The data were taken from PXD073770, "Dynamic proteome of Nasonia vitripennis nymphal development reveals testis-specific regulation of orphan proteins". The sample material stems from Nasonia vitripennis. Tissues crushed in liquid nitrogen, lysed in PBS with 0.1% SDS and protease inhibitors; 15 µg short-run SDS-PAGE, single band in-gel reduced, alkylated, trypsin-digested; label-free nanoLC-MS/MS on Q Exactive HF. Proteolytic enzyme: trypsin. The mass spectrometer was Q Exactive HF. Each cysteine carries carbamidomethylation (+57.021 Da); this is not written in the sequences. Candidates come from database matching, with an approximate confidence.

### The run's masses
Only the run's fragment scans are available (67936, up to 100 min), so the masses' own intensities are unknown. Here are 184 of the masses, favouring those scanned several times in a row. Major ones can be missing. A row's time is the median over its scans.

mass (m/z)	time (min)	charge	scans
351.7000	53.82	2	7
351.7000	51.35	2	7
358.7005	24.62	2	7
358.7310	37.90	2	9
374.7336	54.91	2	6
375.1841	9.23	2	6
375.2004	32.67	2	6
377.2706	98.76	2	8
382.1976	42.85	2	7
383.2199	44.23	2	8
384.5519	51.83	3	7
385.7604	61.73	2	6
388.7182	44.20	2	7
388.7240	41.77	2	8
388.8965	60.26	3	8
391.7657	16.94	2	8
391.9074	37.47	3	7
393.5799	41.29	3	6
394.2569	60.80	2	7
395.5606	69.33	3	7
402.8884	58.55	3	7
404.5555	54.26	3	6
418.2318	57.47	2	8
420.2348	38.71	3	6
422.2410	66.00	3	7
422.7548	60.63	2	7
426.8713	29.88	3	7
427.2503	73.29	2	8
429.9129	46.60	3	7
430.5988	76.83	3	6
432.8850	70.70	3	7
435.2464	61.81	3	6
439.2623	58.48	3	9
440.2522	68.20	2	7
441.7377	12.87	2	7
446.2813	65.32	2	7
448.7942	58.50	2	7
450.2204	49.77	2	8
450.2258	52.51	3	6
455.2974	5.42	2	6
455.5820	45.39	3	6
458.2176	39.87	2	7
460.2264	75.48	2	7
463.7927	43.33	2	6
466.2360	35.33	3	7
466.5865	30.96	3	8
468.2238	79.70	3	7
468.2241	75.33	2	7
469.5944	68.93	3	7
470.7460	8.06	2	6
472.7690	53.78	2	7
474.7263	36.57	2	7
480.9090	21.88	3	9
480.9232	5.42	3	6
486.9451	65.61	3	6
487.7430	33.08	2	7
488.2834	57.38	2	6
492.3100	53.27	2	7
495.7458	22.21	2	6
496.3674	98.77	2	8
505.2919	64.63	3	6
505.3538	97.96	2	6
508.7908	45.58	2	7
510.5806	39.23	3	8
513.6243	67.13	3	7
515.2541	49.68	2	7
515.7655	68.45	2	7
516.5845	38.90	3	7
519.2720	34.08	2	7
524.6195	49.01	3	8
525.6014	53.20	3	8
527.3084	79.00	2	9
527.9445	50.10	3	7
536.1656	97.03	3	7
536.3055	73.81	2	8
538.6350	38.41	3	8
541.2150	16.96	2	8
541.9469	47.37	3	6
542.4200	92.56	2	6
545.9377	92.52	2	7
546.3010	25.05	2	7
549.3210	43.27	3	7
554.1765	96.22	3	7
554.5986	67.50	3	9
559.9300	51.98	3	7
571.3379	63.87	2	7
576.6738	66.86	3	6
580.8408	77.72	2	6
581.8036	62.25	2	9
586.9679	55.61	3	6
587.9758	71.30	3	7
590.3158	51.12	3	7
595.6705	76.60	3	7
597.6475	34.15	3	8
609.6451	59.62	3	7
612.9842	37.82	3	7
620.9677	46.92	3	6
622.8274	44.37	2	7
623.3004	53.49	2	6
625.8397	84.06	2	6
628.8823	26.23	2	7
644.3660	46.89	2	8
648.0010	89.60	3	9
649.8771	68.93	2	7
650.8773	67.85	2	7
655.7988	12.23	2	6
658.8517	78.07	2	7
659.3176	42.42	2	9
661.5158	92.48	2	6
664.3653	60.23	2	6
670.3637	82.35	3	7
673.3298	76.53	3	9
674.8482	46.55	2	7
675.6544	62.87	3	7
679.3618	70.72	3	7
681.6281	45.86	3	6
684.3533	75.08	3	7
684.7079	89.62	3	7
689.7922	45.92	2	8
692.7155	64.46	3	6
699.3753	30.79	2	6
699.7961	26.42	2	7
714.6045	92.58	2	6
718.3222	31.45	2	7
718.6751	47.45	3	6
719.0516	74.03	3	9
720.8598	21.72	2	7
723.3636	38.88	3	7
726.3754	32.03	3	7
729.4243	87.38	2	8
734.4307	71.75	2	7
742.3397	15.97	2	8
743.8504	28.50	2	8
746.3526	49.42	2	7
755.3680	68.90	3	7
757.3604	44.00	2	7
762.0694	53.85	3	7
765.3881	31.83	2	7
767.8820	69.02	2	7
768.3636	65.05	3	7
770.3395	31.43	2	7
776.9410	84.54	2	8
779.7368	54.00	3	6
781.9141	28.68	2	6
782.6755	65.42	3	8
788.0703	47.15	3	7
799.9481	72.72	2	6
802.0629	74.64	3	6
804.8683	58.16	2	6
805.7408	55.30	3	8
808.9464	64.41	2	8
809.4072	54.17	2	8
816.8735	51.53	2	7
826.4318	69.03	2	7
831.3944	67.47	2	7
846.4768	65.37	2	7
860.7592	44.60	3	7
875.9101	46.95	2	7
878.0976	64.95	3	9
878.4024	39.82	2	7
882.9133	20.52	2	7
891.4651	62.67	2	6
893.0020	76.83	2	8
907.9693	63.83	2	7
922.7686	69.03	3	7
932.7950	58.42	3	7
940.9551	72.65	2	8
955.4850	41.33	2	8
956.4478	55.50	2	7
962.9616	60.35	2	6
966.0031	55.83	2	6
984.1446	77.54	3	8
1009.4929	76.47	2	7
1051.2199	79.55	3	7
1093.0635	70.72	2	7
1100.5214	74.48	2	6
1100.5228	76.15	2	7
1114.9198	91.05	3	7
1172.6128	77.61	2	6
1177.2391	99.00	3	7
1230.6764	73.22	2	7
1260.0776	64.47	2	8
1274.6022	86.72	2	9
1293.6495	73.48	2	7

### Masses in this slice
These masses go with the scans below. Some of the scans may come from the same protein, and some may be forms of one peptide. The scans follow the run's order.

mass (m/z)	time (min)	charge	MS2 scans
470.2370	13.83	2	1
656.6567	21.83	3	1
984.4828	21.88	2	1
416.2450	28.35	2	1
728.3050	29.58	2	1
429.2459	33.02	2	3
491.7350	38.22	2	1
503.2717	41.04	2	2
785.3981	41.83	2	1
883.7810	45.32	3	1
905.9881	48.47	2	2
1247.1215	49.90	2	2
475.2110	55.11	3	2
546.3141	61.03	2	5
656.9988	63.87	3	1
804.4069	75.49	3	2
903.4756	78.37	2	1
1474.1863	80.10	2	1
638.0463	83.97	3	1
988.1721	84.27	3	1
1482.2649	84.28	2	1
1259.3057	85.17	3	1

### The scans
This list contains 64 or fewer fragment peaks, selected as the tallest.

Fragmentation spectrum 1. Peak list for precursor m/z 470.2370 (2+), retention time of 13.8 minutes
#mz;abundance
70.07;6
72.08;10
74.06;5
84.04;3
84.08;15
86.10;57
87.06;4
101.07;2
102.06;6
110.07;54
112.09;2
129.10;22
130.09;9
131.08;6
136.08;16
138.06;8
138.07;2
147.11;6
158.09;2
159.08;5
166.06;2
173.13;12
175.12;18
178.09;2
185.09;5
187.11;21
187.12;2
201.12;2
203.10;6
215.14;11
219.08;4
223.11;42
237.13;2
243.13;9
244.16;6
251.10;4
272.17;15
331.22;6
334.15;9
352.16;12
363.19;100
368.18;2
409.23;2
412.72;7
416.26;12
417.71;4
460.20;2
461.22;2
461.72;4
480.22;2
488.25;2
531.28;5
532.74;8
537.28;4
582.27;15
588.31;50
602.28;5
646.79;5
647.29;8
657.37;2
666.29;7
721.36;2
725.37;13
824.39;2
Sequences that fit:
* DVHGDLQR (0.99)
Source protein: 97 kDa heat shock protein (A0A7M7H8Q3)
Labelled peaks: 72.08 is imm V; 84.04 is imm Q-NH3; 86.10 is imm L/I; 101.07 is imm Q; 110.07 is imm H; 112.09 is imm R-NH3; 158.09 is y1-NH3; 175.12 is y1; 187.11 is a2; 237.13 is internal VH; 334.15 is b3-H2O; 352.16 is b3; 363.19 is y6++; 412.72 is y7++; 416.26 is y3; 461.22 is precursor-H2O++; 461.72 is precursor-NH3++; 531.28 is y4; 588.31 is y5; 725.37 is y6

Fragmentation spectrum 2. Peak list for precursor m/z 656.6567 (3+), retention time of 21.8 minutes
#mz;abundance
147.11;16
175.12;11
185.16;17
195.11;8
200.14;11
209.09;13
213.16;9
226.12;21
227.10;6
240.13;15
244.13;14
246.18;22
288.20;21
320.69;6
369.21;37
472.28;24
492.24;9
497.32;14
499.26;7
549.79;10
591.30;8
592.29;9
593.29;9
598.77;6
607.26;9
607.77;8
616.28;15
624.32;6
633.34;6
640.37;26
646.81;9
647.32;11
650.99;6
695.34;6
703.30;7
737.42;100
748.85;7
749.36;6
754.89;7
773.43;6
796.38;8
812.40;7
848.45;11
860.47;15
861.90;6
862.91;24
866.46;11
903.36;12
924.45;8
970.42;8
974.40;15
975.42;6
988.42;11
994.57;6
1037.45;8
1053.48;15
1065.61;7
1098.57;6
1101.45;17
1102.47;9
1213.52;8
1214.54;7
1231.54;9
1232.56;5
Sequences that fit:
* DKTDQDAEAKEPPAPEVK (0.99)
Source protein: 97 kDa heat shock protein (A0A7M7H8Q3)
Labelled peaks: 147.11 is y1; 195.11 is internal PP; 200.14 is internal AK; 226.12 is b2-H2O; 227.10 is b2-NH3; 244.13 is b2; 246.18 is y2; 320.69 is y6++; 369.21 is y7++; 472.28 is y4; 492.24 is internal PPAPE; 607.26 is b11-H2O++; 607.77 is b11-NH3++; 616.28 is b11++; 624.32 is y12-H2O++; 633.34 is y12++; 640.37 is y6; 650.99 is precursor-NH3+++; 703.30 is b6; 737.42 is y7; 748.85 is b14++; 754.89 is y14++; 812.40 is y15++; 848.45 is y8-H2O; 861.90 is b16++; 862.91 is y16++; 866.46 is y8; 903.36 is b8; 974.40 is b9; 994.57 is y9; 1065.61 is y10; 1213.52 is b11-H2O; 1214.54 is b11-NH3; 1231.54 is b11

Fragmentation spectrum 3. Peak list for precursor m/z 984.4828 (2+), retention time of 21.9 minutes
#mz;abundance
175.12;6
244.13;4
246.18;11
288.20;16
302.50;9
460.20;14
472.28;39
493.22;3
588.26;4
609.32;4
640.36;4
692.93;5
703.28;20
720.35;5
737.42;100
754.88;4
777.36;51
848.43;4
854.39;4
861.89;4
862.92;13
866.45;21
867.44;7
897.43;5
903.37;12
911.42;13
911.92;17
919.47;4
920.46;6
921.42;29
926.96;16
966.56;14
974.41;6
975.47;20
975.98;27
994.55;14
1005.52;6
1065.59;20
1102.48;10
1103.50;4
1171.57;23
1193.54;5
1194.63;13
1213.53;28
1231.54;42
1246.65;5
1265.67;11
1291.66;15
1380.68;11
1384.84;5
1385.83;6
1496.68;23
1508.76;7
Same neutral mass as scan 2, at another charge and at about the same time. Recurring here: scan 2's y2, y4, y6, y7, y8, y10, y14++ and y16++.
Sequences that fit:
* DKTDQDAEAKEPPAPEVK (0.99)
Source protein: 97 kDa heat shock protein (A0A7M7H8Q3)
Labelled peaks: 244.13 is b2; 246.18 is y2; 460.20 is b4; 472.28 is y4; 588.26 is b5; 640.36 is y6; 703.28 is b6; 737.42 is y7; 754.88 is y14++; 848.43 is y8-H2O; 854.39 is y16-NH3++; 861.89 is b16++; 862.92 is y16++; 866.45 is y8; 903.37 is b8; 911.42 is b17++; 911.92 is b17++ isotope; 926.96 is y17++; 974.41 is b9; 975.47 is precursor-H2O++; 975.98 is precursor-NH3++; 994.55 is y9; 1065.59 is y10; 1102.48 is b10; 1194.63 is y11; 1213.53 is b11-H2O; 1231.54 is b11; 1265.67 is y12; 1380.68 is y13; 1496.68 is b14; 1508.76 is y14

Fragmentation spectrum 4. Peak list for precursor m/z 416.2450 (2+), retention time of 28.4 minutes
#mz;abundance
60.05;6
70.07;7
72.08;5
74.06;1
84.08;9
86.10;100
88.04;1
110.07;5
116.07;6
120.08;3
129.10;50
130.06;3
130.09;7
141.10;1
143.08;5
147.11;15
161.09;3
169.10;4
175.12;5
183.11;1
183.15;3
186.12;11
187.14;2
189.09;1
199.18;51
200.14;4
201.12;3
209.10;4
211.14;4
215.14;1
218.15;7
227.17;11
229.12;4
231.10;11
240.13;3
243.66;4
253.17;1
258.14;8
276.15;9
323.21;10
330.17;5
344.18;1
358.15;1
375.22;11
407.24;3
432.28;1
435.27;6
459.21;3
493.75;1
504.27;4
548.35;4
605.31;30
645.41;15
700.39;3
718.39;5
Sequences that fit:
* LLTEVEK (0.99)
Source protein: 97 kDa heat shock protein (A0A7M7H8Q3)
Labelled peaks: 72.08 is imm V; 74.06 is imm T; 84.08 is imm K-NH3; 86.10 is imm L/I; 129.10 is y1-H2O; 130.09 is y1-NH3; 147.11 is y1; 187.14 is internal LT-CO; 199.18 is a2; 201.12 is internal EV-CO; 215.14 is internal LT; 227.17 is b2; 229.12 is internal EV; 231.10 is internal TE; 258.14 is y2-H2O; 276.15 is y2; 330.17 is internal TEV; 344.18 is internal LTE; 375.22 is y3; 407.24 is precursor-H2O++; 459.21 is internal TEVE; 504.27 is y4; 605.31 is y5; 700.39 is y6-H2O; 718.39 is y6

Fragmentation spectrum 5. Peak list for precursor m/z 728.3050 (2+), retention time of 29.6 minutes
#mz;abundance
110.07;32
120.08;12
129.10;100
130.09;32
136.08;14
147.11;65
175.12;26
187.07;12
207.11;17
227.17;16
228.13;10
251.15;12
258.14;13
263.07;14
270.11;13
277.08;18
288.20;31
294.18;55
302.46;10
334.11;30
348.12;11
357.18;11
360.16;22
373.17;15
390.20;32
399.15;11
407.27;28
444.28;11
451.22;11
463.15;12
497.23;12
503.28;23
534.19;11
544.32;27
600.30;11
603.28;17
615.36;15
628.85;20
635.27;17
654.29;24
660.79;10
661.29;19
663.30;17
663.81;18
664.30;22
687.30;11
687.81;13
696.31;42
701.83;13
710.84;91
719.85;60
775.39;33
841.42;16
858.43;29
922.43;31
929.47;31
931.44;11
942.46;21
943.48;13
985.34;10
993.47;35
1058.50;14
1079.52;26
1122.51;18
Sequences that fit:
* ADM(ox)EAM(ox)CAHLFK (0.99)
Source protein: 97 kDa heat shock protein (A0A7M7H8Q3)
Labelled peaks: 110.07 is imm H; 120.08 is imm F; 129.10 is y1-H2O; 130.09 is y1-NH3; 147.11 is y1; 187.07 is b2; 270.11 is b3-CH4SO; 294.18 is y2; 334.11 is b3; 348.12 is internal M(ox)EA; 399.15 is b4-CH4SO; 407.27 is y3; 463.15 is b4; 497.23 is y8++; 534.19 is b5; 544.32 is y4; 603.28 is y10-CH4SO++; 615.36 is y5; 635.27 is y10++; 696.31 is precursor-CH4SO++; 775.39 is y6; 858.43 is y7-CH4SO; 922.43 is y7; 929.47 is y8-CH4SO; 985.34 is b9-CH4SO; 993.47 is y8; 1058.50 is y9-CH4SO; 1122.51 is y9

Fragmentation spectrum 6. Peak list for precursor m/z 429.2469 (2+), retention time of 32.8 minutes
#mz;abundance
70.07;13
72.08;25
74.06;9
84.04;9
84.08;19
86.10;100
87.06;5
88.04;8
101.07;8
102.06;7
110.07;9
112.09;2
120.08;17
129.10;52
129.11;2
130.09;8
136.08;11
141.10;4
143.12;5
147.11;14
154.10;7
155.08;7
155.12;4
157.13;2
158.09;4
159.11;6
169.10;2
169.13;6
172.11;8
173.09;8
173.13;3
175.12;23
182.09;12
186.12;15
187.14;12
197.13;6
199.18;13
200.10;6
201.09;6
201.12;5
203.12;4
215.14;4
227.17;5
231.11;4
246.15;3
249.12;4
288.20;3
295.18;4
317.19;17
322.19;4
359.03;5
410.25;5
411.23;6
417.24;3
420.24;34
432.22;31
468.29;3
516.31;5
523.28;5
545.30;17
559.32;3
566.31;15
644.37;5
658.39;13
Sequences that fit:
* QALLDAAR (0.99)
Source protein: 97 kDa heat shock protein (A0A7M7H8Q3)
Labelled peaks: 84.04 is imm Q-NH3; 86.10 is imm L/I; 88.04 is imm D; 101.07 is a1; 112.09 is imm R-NH3; 129.11 is imm R; 158.09 is y1-NH3; 172.11 is a2; 175.12 is y1; 182.09 is b2-H2O; 199.18 is internal LL-CO; 200.10 is b2; 227.17 is internal LL; 246.15 is y2; 295.18 is b3-H2O; 317.19 is y3; 420.24 is precursor-H2O++; 432.22 is y4; 545.30 is y5; 658.39 is y6

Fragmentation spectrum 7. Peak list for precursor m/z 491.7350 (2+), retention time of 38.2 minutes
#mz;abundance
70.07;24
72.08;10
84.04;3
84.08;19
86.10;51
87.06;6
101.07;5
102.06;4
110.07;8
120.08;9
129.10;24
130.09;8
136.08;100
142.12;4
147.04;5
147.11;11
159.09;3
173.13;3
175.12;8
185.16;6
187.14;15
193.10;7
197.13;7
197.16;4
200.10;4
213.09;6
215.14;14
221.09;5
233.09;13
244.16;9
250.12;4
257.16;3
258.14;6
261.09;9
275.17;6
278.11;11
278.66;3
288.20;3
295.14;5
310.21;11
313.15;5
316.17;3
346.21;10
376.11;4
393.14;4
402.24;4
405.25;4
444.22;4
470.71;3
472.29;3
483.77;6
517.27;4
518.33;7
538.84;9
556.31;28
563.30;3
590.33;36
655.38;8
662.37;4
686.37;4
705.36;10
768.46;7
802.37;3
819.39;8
Sequences that fit:
* YNDPFAQK (0.99)
Source protein: 97 kDa heat shock protein (A0A7M7H8Q3)
Labelled peaks: 70.07 is imm P; 84.04 is imm Q-NH3; 84.08 is imm K-NH3; 87.06 is imm N; 101.07 is imm Q; 120.08 is imm F; 129.10 is y1-H2O; 130.09 is y1-NH3; 136.08 is imm Y; 147.11 is y1; 200.10 is internal AQ; 213.09 is internal DP; 250.12 is a2; 257.16 is y2-H2O; 258.14 is y2-NH3; 261.09 is b2-NH3; 275.17 is y2; 278.11 is b2; 316.17 is internal PFA; 346.21 is y3; 376.11 is b3-NH3; 393.14 is b3; 444.22 is internal PFAQ; 590.33 is y5; 705.36 is y6; 802.37 is y7-NH3; 819.39 is y7

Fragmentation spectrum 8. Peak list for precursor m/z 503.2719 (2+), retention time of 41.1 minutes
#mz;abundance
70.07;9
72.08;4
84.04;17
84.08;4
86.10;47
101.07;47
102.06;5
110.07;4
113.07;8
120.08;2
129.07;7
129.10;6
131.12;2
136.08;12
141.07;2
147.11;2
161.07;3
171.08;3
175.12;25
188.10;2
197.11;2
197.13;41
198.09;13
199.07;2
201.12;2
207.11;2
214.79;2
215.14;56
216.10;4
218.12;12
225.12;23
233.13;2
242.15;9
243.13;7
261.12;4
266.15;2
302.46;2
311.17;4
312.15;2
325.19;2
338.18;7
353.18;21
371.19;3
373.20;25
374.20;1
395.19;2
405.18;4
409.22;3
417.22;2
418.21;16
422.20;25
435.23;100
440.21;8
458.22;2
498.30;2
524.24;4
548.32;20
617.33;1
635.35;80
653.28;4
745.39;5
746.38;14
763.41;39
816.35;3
Sequences that fit:
* ELQSLPYR (0.99)
Source protein: 97 kDa heat shock protein (A0A7M7H8Q3)
Labelled peaks: 70.07 is imm P; 84.04 is imm E-H2O; 86.10 is imm L/I; 101.07 is imm Q; 102.06 is a1; 136.08 is imm Y; 175.12 is y1; 188.10 is internal QS-CO; 198.09 is internal QS-H2O; 201.12 is internal SL; 215.14 is a2; 216.10 is internal QS; 225.12 is b2-H2O; 233.13 is internal PY-CO; 242.15 is internal LQ; 243.13 is b2; 261.12 is internal PY; 266.15 is y4-NH3++; 338.18 is y2; 353.18 is b3-H2O; 371.19 is b3; 373.20 is y6-H2O++; 417.22 is y3-H2O; 418.21 is y3-NH3; 435.23 is y3; 440.21 is b4-H2O; 458.22 is b4; 548.32 is y4; 617.33 is y5-H2O; 635.35 is y5; 745.39 is y6-H2O; 746.38 is y6-NH3; 763.41 is y6

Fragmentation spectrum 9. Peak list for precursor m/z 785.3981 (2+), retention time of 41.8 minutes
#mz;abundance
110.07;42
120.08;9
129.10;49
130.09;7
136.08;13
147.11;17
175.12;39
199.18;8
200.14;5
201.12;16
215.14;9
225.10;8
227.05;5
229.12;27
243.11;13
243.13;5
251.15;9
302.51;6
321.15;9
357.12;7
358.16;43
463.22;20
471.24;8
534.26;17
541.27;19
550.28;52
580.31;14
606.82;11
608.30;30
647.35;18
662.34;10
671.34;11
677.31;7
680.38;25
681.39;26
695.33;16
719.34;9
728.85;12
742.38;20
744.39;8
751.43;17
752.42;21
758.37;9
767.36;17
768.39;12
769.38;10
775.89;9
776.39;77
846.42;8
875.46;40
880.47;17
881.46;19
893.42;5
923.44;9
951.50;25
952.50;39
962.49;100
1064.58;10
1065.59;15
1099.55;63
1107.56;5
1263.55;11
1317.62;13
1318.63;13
Sequences that fit:
* LDEIHSVELAGGSSR (0.99)
Source protein: 97 kDa heat shock protein (A0A7M7H8Q3)
Labelled peaks: 110.07 is imm H; 175.12 is y1; 201.12 is a2; 215.14 is internal EI-CO; 225.10 is internal HS; 229.12 is b2; 243.13 is internal EI; 251.15 is internal IH; 358.16 is b3; 463.22 is y5; 471.24 is b4; 534.26 is y6; 541.27 is y11-H2O++; 550.28 is y11++; 580.31 is a5; 606.82 is y12++; 608.30 is b5; 647.35 is y7; 662.34 is y13-H2O++; 671.34 is y13++; 728.85 is y14++; 758.37 is y8-H2O; 776.39 is y8; 875.46 is y9; 923.44 is b8; 962.49 is y10; 1099.55 is y11; 1107.56 is b10

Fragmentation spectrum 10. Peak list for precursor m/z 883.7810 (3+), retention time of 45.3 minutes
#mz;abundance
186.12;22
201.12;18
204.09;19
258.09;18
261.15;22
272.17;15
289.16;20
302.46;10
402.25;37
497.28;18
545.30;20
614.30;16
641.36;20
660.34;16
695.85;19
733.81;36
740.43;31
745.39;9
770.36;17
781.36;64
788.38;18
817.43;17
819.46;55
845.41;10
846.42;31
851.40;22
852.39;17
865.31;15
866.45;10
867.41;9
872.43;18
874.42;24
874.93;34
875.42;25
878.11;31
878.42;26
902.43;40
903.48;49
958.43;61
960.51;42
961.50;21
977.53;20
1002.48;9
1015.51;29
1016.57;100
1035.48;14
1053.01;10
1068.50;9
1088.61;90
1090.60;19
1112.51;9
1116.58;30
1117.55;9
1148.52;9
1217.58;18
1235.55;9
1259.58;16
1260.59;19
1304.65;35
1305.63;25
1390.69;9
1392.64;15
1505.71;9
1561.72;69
Sequences that fit:
* RLIEEVYGKPCSTTLNQDEAVAR (0.99)
Source protein: 97 kDa heat shock protein (A0A7M7H8Q3)
Labelled peaks: 545.30 is y5; 641.36 is b5; 660.34 is y6; 740.43 is b6; 781.36 is y14++; 788.38 is y7; 845.41 is y15++; 878.11 is precursor-NH3+++; 902.43 is y8; 903.48 is b7; 960.51 is b8; 1015.51 is y9; 1053.01 is b18++; 1088.61 is b9; 1116.58 is y10; 1117.55 is b19++; 1304.65 is y12; 1561.72 is y14

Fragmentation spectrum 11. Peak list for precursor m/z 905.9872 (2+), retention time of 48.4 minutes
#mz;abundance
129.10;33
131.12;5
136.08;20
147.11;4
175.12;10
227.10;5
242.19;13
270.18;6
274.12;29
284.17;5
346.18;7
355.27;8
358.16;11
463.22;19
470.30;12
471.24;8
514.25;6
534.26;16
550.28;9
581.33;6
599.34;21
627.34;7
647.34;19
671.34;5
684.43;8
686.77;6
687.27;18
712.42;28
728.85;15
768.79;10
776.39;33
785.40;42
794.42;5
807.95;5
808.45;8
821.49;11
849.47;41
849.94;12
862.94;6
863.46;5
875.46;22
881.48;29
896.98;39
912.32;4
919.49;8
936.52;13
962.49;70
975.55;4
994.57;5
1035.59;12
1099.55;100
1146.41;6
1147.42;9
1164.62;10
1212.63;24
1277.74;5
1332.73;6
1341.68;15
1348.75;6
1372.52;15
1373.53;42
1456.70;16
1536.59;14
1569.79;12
Against scan 9, the neutral mass is about 241.18 Da heavier. The peaks in common include that scan's y7, y8, y9, y10, y11, y11++, y13++ and y14++. Moved by the same mass: scan 9's b2 to 470.30 (b4 here), b3 to 599.34 (b5 here), b4 to 712.42 (b6 here), b8 to 1164.62 (b10 here), b10 to 1348.75 (b12 here).
Sequences that fit:
* LKLDEIHSVELAGGSSR (0.99)
Source protein: 97 kDa heat shock protein (A0A7M7H8Q3)
Labelled peaks: 175.12 is y1; 242.19 is b2; 355.27 is b3; 358.16 is internal LDE; 463.22 is y5; 470.30 is b4; 534.26 is y6; 550.28 is y11++; 581.33 is b5-H2O; 599.34 is b5; 647.34 is y7; 671.34 is y13++; 684.43 is a6; 712.42 is b6; 728.85 is y14++; 776.39 is y8; 785.40 is y15++; 875.46 is y9; 896.98 is precursor-H2O++; 919.49 is b8-NH3; 936.52 is b8; 962.49 is y10; 1035.59 is b9; 1099.55 is y11; 1164.62 is b10; 1212.63 is y12; 1341.68 is y13; 1348.75 is b12; 1456.70 is y14; 1569.79 is y15

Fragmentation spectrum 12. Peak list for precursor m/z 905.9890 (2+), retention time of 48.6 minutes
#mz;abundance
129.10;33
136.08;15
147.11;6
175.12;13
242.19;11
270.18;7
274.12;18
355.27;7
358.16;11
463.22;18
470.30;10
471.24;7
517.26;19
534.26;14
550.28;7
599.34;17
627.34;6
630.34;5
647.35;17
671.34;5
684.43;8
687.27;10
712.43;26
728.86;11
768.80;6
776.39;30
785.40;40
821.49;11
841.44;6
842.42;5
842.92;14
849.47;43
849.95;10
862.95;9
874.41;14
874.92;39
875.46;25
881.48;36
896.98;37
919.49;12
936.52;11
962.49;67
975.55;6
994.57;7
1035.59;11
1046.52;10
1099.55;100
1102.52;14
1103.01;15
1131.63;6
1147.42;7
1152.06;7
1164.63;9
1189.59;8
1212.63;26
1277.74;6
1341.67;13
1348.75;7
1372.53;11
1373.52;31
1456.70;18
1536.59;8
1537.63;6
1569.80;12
The same precursor as scan 11 and at about the same time. Shared peaks include that scan's y11++, y12, y13, y13++, y14, y14++, y15 and y15++.
Sequences that fit:
* LKLDEIHSVELAGGSSR (0.99)
Source protein: 97 kDa heat shock protein (A0A7M7H8Q3)
Labelled peaks: 175.12 is y1; 242.19 is b2; 355.27 is b3; 358.16 is internal LDE; 463.22 is y5; 470.30 is b4; 471.24 is internal LDEI; 534.26 is y6; 550.28 is y11++; 599.34 is b5; 647.35 is y7; 671.34 is y13++; 684.43 is a6; 712.43 is b6; 728.86 is y14++; 776.39 is y8; 785.40 is y15++; 875.46 is y9; 896.98 is precursor-H2O++; 919.49 is b8-NH3; 936.52 is b8; 962.49 is y10; 1035.59 is b9; 1099.55 is y11; 1164.63 is b10; 1212.63 is y12; 1341.67 is y13; 1348.75 is b12; 1456.70 is y14; 1569.80 is y15

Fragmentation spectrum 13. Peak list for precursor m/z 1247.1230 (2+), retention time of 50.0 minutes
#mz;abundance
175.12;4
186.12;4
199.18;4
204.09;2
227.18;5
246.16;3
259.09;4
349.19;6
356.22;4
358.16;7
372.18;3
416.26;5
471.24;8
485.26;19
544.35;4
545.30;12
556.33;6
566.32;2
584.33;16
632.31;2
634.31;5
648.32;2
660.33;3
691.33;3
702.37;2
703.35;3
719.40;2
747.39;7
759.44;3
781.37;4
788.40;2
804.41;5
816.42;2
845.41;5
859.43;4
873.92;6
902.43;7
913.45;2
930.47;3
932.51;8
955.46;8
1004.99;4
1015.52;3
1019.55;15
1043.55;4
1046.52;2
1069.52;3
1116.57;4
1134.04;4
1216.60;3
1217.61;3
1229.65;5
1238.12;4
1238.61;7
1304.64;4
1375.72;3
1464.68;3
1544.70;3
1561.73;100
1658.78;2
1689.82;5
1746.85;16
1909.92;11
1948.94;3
Relative to scan 10, this peptide measures about 156.09 Da lighter. Shared peaks include scan 10's y6, y8, y9, y10, y12, y14, y14++ and y15++. Moved by the same mass: that scan's b5 to 485.26 (b4 here), b6 to 584.33 (b5 here), b7 to 747.39 (b6 here), b8 to 804.41 (b7 here), b9 to 932.51 (b8 here).
Sequences that fit:
* LIEEVYGKPCSTTLNQDEAVAR (0.99)
Source protein: 97 kDa heat shock protein (A0A7M7H8Q3)
Labelled peaks: 175.12 is y1; 186.12 is internal GK; 199.18 is a2; 227.18 is b2; 246.16 is y2; 259.09 is internal EE; 349.19 is internal YGK; 356.22 is b3; 358.16 is internal EEV; 372.18 is internal IEE; 416.26 is y4; 471.24 is internal IEEV; 485.26 is b4; 545.30 is y5; 556.33 is a5; 566.32 is b5-H2O; 584.33 is b5; 660.33 is y6; 719.40 is a6; 747.39 is b6; 781.37 is y14++; 788.40 is y7; 804.41 is b7; 845.41 is y15++; 873.92 is y16++; 902.43 is y8; 932.51 is b8; 955.46 is y17++; 1004.99 is y18++; 1015.52 is y9; 1069.52 is y19++; 1116.57 is y10; 1134.04 is y20++; 1217.61 is y11; 1238.12 is precursor-H2O++; 1238.61 is precursor-NH3++; 1304.64 is y12; 1464.68 is y13; 1544.70 is y14-NH3; 1561.73 is y14; 1689.82 is y15; 1746.85 is y16; 1909.92 is y17; 1948.94 is b17

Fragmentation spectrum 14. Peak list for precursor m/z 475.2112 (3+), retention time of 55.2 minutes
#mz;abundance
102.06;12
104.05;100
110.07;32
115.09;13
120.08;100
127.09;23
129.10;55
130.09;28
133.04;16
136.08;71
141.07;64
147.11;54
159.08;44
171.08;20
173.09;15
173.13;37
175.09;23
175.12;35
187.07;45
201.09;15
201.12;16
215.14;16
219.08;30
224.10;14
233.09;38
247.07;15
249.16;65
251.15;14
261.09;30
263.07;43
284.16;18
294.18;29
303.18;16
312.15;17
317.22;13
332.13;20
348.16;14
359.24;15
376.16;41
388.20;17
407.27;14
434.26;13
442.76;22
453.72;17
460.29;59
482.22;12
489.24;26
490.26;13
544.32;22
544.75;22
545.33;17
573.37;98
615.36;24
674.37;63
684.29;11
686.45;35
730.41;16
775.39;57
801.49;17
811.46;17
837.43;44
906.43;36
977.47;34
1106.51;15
Compared with scan 5, this peptide measures about 31.98 Da lighter. Shared peaks include scan 5's b2, y1, y2, y3, y4, y5 and y6.
Sequences that fit:
* ADMEAMCAHLFK (0.99)
Source protein: 97 kDa heat shock protein (A0A7M7H8Q3)
Labelled peaks: 102.06 is imm E; 104.05 is imm M; 110.07 is imm H; 120.08 is imm F; 129.10 is y1-H2O; 130.09 is y1-NH3; 133.04 is imm C(cam); 147.11 is y1; 159.08 is a2; 187.07 is b2; 294.18 is y2; 332.13 is internal MEA; 388.20 is y6++; 407.27 is y3; 453.72 is y7++; 482.22 is internal CAHL; 489.24 is y8++; 544.32 is y4; 544.75 is y9-H2O++; 615.36 is y5; 775.39 is y6; 906.43 is y7; 977.47 is y8; 1106.51 is y9

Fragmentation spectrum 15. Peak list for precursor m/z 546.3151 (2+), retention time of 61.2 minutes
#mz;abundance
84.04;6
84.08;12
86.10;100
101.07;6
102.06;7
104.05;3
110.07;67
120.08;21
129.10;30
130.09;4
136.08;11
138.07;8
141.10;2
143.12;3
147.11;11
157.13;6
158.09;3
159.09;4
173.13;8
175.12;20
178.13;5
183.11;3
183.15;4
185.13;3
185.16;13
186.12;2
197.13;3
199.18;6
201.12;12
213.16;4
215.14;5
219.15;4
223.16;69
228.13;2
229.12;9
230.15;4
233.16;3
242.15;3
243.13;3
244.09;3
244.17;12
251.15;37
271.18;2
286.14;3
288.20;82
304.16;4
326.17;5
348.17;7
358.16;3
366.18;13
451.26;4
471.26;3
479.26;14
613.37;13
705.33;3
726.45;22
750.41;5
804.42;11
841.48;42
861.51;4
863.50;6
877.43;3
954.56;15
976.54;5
Sequences that fit:
* HIDLPIDIR (0.99)
Source protein: 97 kDa heat shock protein (A0A7M7H8Q3)
Labelled peaks: 86.10 is imm L/I; 110.07 is imm H; 158.09 is y1-NH3; 175.12 is y1; 201.12 is internal ID-CO; 223.16 is a2; 229.12 is internal ID; 251.15 is b2; 271.18 is y2-NH3; 288.20 is y2; 326.17 is internal DLP; 348.17 is b3-H2O; 366.18 is b3; 451.26 is a4; 479.26 is b4; 613.37 is y5; 726.45 is y6; 804.42 is b7; 841.48 is y7; 954.56 is y8

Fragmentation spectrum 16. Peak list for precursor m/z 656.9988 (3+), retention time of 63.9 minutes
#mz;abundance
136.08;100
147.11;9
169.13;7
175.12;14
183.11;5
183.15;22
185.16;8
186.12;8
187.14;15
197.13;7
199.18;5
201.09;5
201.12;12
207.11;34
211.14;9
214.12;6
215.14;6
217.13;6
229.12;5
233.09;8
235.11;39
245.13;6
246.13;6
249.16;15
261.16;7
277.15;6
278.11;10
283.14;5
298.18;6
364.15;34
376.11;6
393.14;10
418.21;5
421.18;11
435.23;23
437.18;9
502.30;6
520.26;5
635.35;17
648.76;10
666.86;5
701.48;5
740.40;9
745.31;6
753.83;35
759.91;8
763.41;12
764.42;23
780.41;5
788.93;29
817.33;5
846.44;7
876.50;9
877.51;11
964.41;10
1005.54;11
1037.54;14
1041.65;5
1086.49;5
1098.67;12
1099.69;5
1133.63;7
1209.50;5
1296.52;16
Against scan 8, this peptide measures about 963.45 Da heavier. Recurring here: scan 8's y1, y3, y5 and y6.
Sequences that fit:
* YNDPFAQKELQSLPYR (0.99)
Source protein: 97 kDa heat shock protein (A0A7M7H8Q3)
Labelled peaks: 136.08 is imm Y; 175.12 is y1; 278.11 is b2; 298.18 is internal SLP; 376.11 is b3-NH3; 393.14 is b3; 418.21 is y3-NH3; 435.23 is y3; 635.35 is y5; 666.86 is y11++; 740.40 is y12++; 763.41 is y6; 780.41 is y13-NH3++; 788.93 is y13++; 846.44 is y14++; 1005.54 is y8; 1133.63 is y9
Likely interfering peptide: YAEVPISNMFCHVCNK [z=3] - 147.11 is y1; 235.11 is b2; 261.16 is y2; 364.15 is b3; 421.18 is y3; 520.26 is y4; 964.41 is y7; 1296.52 is y10

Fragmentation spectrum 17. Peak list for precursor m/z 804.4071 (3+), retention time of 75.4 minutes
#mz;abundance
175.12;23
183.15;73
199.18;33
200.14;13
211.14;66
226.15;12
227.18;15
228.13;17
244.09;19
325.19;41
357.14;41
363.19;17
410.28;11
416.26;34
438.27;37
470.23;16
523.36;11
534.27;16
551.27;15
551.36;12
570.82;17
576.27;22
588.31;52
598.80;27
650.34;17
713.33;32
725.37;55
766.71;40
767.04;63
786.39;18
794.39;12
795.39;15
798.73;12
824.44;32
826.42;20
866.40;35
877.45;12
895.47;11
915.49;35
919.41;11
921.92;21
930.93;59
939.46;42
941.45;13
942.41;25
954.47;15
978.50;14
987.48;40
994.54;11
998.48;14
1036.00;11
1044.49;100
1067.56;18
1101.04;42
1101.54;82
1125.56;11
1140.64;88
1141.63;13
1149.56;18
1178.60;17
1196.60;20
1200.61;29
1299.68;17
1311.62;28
Relative to scan 1, this peptide measures about 1471.74 Da heavier. The peaks in common include that scan's y1, y3, y5, y6 and y6++.
Sequences that fit:
* LPINIECFIDEKDVHGDLQR (0.99)
Source protein: 97 kDa heat shock protein (A0A7M7H8Q3)
Labelled peaks: 175.12 is y1; 183.15 is a2; 200.14 is internal IN-CO; 211.14 is b2; 228.13 is internal IN; 325.19 is internal PIN; 363.19 is y6++; 410.28 is a4; 416.26 is y3; 438.27 is b4; 470.23 is y8++; 523.36 is a5; 534.27 is y9++; 551.36 is b5; 588.31 is y5; 598.80 is y10++; 725.37 is y6; 766.71 is y19+++; 767.04 is y19+++ isotope; 786.39 is y13++; 794.39 is b13++; 798.73 is precursor-NH3+++; 824.44 is y7; 866.40 is y14++; 921.92 is y15-H2O++; 930.93 is y15++; 939.46 is y8; 987.48 is y16++; 998.48 is b17++; 1044.49 is y17++; 1067.56 is y9; 1101.04 is y18++; 1101.54 is y18++ isotope; 1149.56 is y19++; 1178.60 is y10-H2O; 1196.60 is y10; 1311.62 is y11

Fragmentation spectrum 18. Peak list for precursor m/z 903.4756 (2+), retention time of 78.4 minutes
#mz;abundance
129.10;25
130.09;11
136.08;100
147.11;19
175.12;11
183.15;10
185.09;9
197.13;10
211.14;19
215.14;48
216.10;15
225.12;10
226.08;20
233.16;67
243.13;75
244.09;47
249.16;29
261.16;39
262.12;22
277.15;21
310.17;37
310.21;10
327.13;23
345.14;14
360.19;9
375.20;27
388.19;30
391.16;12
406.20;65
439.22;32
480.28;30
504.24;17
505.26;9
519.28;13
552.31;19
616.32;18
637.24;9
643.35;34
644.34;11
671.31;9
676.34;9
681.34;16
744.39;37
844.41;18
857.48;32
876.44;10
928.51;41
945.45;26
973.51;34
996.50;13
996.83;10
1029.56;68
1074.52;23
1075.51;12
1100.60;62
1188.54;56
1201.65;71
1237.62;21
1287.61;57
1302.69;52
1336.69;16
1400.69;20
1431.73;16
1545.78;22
Sequences that fit:
* LFNETTATALTYGIYK (0.90)
Source protein: 97 kDa heat shock protein (A0A7M7H8Q3)
Labelled peaks: 129.10 is y1-H2O; 130.09 is y1-NH3; 136.08 is imm Y; 147.11 is y1; 197.13 is internal LT-H2O; 215.14 is internal LT; 216.10 is internal NE-CO; 226.08 is internal NE-H2O; 233.16 is a2; 244.09 is internal NE; 249.16 is internal IY-CO; 261.16 is b2; 262.12 is internal FN; 277.15 is internal IY; 310.17 is y2; 327.13 is internal NET-H2O; 345.14 is internal NET; 375.20 is b3; 391.16 is internal FNE; 480.28 is y4; 504.24 is b4; 643.35 is y5; 744.39 is y6; 857.48 is y7; 928.51 is y8; 1029.56 is y9; 1100.60 is y10; 1201.65 is y11; 1302.69 is y12; 1431.73 is y13; 1545.78 is y14
Likely interfering peptide: ELYIVNETYEIYEK [z=2] - 243.13 is b2; 406.20 is b3; 439.22 is y3; 519.28 is b4; 552.31 is y4; 681.34 is y5; 844.41 is y6; 945.45 is y7; 1188.54 is y9; 1287.61 is y10; 1400.69 is y11

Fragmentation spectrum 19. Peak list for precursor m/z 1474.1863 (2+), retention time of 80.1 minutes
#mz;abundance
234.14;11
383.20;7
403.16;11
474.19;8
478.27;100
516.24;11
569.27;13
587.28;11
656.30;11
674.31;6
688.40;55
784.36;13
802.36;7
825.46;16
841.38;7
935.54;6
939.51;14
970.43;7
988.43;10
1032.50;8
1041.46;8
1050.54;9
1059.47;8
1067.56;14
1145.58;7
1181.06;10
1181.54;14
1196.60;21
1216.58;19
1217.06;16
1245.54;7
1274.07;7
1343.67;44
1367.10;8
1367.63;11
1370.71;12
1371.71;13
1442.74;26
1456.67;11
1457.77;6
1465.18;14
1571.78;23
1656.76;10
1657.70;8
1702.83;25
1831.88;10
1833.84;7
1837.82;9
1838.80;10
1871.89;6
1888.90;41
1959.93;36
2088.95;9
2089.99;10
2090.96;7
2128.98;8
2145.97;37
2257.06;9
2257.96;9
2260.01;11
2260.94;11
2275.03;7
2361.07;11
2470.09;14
Sequences that fit:
* LTWDASQGEAGEMEVFEQNHPIPFSK (0.99)
Source protein: 97 kDa heat shock protein (A0A7M7H8Q3)
Labelled peaks: 234.14 is y2; 403.16 is internal TWD; 478.27 is y4; 516.24 is b4; 569.27 is b5-H2O; 587.28 is b5; 656.30 is b6-H2O; 674.31 is b6; 688.40 is y6; 784.36 is b7-H2O; 802.36 is b7; 825.46 is y7; 841.38 is b8-H2O; 939.51 is y8; 970.43 is b9-H2O; 988.43 is b9; 1041.46 is b10-H2O; 1050.54 is y9-NH3; 1059.47 is b10; 1067.56 is y9; 1181.06 is y21++; 1196.60 is y10; 1216.58 is y22++; 1245.54 is b12; 1274.07 is y23++; 1343.67 is y11; 1367.10 is y24++; 1442.74 is y12; 1465.18 is precursor-H2O++; 1571.78 is y13; 1702.83 is y14; 1831.88 is y15; 1871.89 is y16-NH3; 1888.90 is y16; 1959.93 is y17; 2088.95 is y18; 2128.98 is y19-NH3; 2145.97 is y19; 2257.06 is y20-NH3; 2361.07 is y21; 2470.09 is b22

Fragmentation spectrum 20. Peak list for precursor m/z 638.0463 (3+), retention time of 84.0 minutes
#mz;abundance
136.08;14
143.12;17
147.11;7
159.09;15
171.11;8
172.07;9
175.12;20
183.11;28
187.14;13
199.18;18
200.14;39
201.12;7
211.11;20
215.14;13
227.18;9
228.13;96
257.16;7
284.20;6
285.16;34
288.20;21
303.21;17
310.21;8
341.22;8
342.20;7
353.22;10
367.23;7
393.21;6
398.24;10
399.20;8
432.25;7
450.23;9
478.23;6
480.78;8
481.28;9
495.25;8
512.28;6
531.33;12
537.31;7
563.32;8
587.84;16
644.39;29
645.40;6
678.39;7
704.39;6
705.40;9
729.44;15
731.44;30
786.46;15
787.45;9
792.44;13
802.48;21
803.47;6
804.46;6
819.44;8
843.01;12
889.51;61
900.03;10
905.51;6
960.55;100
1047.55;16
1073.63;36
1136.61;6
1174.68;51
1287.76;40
Sequences that fit:
* INLNGILTIASASLVEKR (0.99)
Source protein: 97 kDa heat shock protein (A0A7M7H8Q3)
Labelled peaks: 143.12 is internal GI-CO; 171.11 is internal GI; 172.07 is internal NG; 175.12 is y1; 183.11 is internal SL-H2O; 187.14 is internal LT-CO; 199.18 is internal IL-CO; 200.14 is a2; 201.12 is internal SL; 211.11 is b2-NH3; 215.14 is internal LT; 227.18 is internal IL; 228.13 is b2; 257.16 is y4-H2O++; 284.20 is internal GIL; 285.16 is internal LNG; 303.21 is y2; 341.22 is b3; 342.20 is internal LVE; 398.24 is internal LNGI; 399.20 is internal NLNG; 432.25 is y3; 480.78 is y9++; 481.28 is y9++ isotope; 495.25 is b5-NH3; 512.28 is b5; 531.33 is y4; 537.31 is y10++; 587.84 is y11++; 644.39 is y12++; 729.44 is y14++; 731.44 is y6; 786.46 is y15++; 802.48 is y7; 843.01 is y16++; 889.51 is y8; 900.03 is y17++; 960.55 is y9; 1073.63 is y10; 1174.68 is y11; 1287.76 is y12

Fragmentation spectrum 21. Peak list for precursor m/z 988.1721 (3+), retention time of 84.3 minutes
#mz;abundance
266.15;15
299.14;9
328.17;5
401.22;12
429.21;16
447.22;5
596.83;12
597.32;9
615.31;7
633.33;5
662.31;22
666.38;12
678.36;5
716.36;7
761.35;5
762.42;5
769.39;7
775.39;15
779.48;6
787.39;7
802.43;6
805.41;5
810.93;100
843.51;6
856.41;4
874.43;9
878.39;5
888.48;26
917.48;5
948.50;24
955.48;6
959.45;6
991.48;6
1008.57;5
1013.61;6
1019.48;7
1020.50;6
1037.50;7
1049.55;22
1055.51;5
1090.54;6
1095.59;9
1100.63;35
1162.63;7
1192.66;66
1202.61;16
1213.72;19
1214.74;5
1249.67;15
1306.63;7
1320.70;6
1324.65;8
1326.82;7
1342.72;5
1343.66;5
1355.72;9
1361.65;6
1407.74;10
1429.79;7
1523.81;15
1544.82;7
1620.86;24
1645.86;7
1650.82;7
Sequences that fit:
* SSPFTLTASYSSLPPAYPSTQIGTFTIK (0.90)
Source protein: 97 kDa heat shock protein (A0A7M7H8Q3)
Labelled peaks: 266.15 is internal PPA; 429.21 is internal PPAY; 596.83 is y11++; 615.31 is b6-H2O; 633.33 is b6; 666.38 is y6; 678.36 is y12++; 716.36 is b7-H2O; 762.42 is y14++; 787.39 is b8-H2O; 802.43 is y15-NH3++; 805.41 is b8; 810.93 is y15++; 874.43 is b9-H2O; 1008.57 is y9; 1037.50 is b10-H2O; 1055.51 is b10; 1192.66 is y11; 1324.65 is b13-H2O; 1355.72 is y12; 1523.81 is y14; 1620.86 is y15
Likely interfering peptide: YYGGESASITPLEDLFSK [z=2] - 948.50 is y8; 1049.55 is y9; 1162.63 is y10; 1249.67 is y11; 1320.70 is y12; 1407.74 is y13; 1650.82 is y16

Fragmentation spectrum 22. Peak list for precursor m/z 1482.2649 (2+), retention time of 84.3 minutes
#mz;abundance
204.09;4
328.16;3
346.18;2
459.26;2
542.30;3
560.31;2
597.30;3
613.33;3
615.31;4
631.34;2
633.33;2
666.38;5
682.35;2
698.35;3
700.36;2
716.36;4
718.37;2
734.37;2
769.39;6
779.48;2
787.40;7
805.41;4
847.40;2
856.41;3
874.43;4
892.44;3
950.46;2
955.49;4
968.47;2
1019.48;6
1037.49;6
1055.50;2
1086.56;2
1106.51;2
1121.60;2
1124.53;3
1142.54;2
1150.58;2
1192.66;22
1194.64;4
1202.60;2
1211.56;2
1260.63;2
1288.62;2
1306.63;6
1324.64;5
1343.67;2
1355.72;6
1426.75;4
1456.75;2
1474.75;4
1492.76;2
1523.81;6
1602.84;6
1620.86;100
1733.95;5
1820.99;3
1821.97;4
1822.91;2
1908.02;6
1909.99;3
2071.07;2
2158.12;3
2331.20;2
Sequences that fit:
* SSPFTLTASYSSLPPAYPSTQIGTFTIK selected as M+1 (0.99)
Source protein: 97 kDa heat shock protein (A0A7M7H8Q3)
Labelled peaks: 328.16 is internal PFT-H2O; 346.18 is internal PFT; 459.26 is internal PFTL; 615.31 is b6-H2O; 631.34 is internal PFTLTA; 633.33 is b6; 666.38 is y6; 716.36 is b7-H2O; 734.37 is b7; 779.48 is y7; 787.40 is b8-H2O; 805.41 is b8; 874.43 is b9-H2O; 892.44 is b9; 1037.49 is b10-H2O; 1055.50 is b10; 1124.53 is b11-H2O; 1142.54 is b11; 1192.66 is y11; 1211.56 is b12-H2O; 1324.64 is b13-H2O; 1355.72 is y12; 1426.75 is y13; 1523.81 is y14; 1602.84 is y15-H2O; 1620.86 is y15; 1733.95 is y16; 1820.99 is y17; 1908.02 is y18; 2071.07 is y19; 2158.12 is y20

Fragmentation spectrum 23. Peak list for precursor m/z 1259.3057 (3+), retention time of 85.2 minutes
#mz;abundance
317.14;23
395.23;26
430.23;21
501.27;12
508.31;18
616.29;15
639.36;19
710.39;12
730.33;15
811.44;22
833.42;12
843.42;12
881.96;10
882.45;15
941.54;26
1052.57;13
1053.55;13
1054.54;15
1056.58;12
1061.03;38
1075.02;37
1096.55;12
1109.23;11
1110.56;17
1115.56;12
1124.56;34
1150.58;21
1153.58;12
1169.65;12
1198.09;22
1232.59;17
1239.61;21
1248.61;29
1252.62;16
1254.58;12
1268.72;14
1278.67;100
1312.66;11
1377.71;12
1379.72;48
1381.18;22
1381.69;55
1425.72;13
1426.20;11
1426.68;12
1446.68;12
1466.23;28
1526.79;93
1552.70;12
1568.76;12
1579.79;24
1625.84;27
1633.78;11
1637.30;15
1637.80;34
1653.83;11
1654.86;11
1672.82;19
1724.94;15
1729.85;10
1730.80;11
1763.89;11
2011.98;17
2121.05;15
Sequences that fit:
* TSQLADGGIGIHVQYLNEDHVFTPEQITAMLFTK selected as M+2 (0.99)
Source protein: 97 kDa heat shock protein (A0A7M7H8Q3)
Labelled peaks: 317.14 is b3; 395.23 is y3; 430.23 is b4; 501.27 is b5; 508.31 is y4; 616.29 is b6; 639.36 is y5; 710.39 is y6; 730.33 is b8; 811.44 is y7; 843.42 is b9; 881.96 is y15++; 882.45 is y15++ isotope; 1052.57 is y9; 1061.03 is y18++; 1075.02 is b20++; 1115.56 is b21-H2O++; 1124.56 is b21++; 1150.58 is b12; 1198.09 is b22++; 1239.61 is b23-H2O++; 1248.61 is b23++; 1252.62 is precursor-H2O+++; 1278.67 is y11; 1312.66 is y22++; 1377.71 is b14; 1379.72 is y12; 1381.18 is y23++; 1381.69 is y23++ isotope; 1466.23 is y25++; 1526.79 is y13; 1579.79 is y28++; 1625.84 is y14; 1633.78 is b30++; 1637.30 is y29++; 1637.80 is y29++ isotope; 1653.83 is b16; 1672.82 is y30++; 1763.89 is b32++; 2011.98 is b19; 2121.05 is y18

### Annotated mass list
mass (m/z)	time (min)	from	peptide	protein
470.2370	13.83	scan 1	DVHGDLQR	97 kDa heat shock protein (A0A7M7H8Q3)
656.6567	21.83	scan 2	DKTDQDAEAKEPPAPEVK	97 kDa heat shock protein (A0A7M7H8Q3)
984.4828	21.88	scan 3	DKTDQDAEAKEPPAPEVK	97 kDa heat shock protein (A0A7M7H8Q3)
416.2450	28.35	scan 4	LLTEVEK	97 kDa heat shock protein (A0A7M7H8Q3)
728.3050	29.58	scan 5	ADM(ox)EAM(ox)CAHLFK	97 kDa heat shock protein (A0A7M7H8Q3)
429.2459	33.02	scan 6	QALLDAAR	97 kDa heat shock protein (A0A7M7H8Q3)
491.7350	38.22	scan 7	YNDPFAQK	97 kDa heat shock protein (A0A7M7H8Q3)
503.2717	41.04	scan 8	ELQSLPYR	97 kDa heat shock protein (A0A7M7H8Q3)
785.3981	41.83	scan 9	LDEIHSVELAGGSSR	97 kDa heat shock protein (A0A7M7H8Q3)
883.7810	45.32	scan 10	RLIEEVYGKPCSTTLNQDEAVAR	97 kDa heat shock protein (A0A7M7H8Q3)
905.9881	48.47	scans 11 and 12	LKLDEIHSVELAGGSSR	97 kDa heat shock protein (A0A7M7H8Q3)
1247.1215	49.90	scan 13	LIEEVYGKPCSTTLNQDEAVAR	97 kDa heat shock protein (A0A7M7H8Q3)
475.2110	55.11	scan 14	ADMEAMCAHLFK	97 kDa heat shock protein (A0A7M7H8Q3)
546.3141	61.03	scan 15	HIDLPIDIR	97 kDa heat shock protein (A0A7M7H8Q3)
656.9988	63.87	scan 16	YNDPFAQKELQSLPYR	97 kDa heat shock protein (A0A7M7H8Q3)
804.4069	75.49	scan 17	LPINIECFIDEKDVHGDLQR	97 kDa heat shock protein (A0A7M7H8Q3)
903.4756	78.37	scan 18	LFNETTATALTYGIYK	97 kDa heat shock protein (A0A7M7H8Q3)
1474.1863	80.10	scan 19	LTWDASQGEAGEMEVFEQNHPIPFSK	97 kDa heat shock protein (A0A7M7H8Q3)
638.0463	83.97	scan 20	INLNGILTIASASLVEKR	97 kDa heat shock protein (A0A7M7H8Q3)
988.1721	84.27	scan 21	SSPFTLTASYSSLPPAYPSTQIGTFTIK	97 kDa heat shock protein (A0A7M7H8Q3)
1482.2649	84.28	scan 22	SSPFTLTASYSSLPPAYPSTQIGTFTIK selected as M+1	97 kDa heat shock protein (A0A7M7H8Q3)
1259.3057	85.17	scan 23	TSQLADGGIGIHVQYLNEDHVFTPEQITAMLFTK selected as M+2	97 kDa heat shock protein (A0A7M7H8Q3)

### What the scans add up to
- Scans 1, 2, 3, 4, 5, 6, 7, 8, 9, 10, 11, 12, 13, 14, 15, 16, 17, 18, 19, 20, 21, 22 and 23: 19 peptides of 97 kDa heat shock protein (A0A7M7H8Q3). These scans cover residues 78-127, 157-164, 173-188, 269-275, 287-318, 333-349, 355-377, 407-432, 439-466, 485-502, 530-547 and 595-603 of its 859 residues.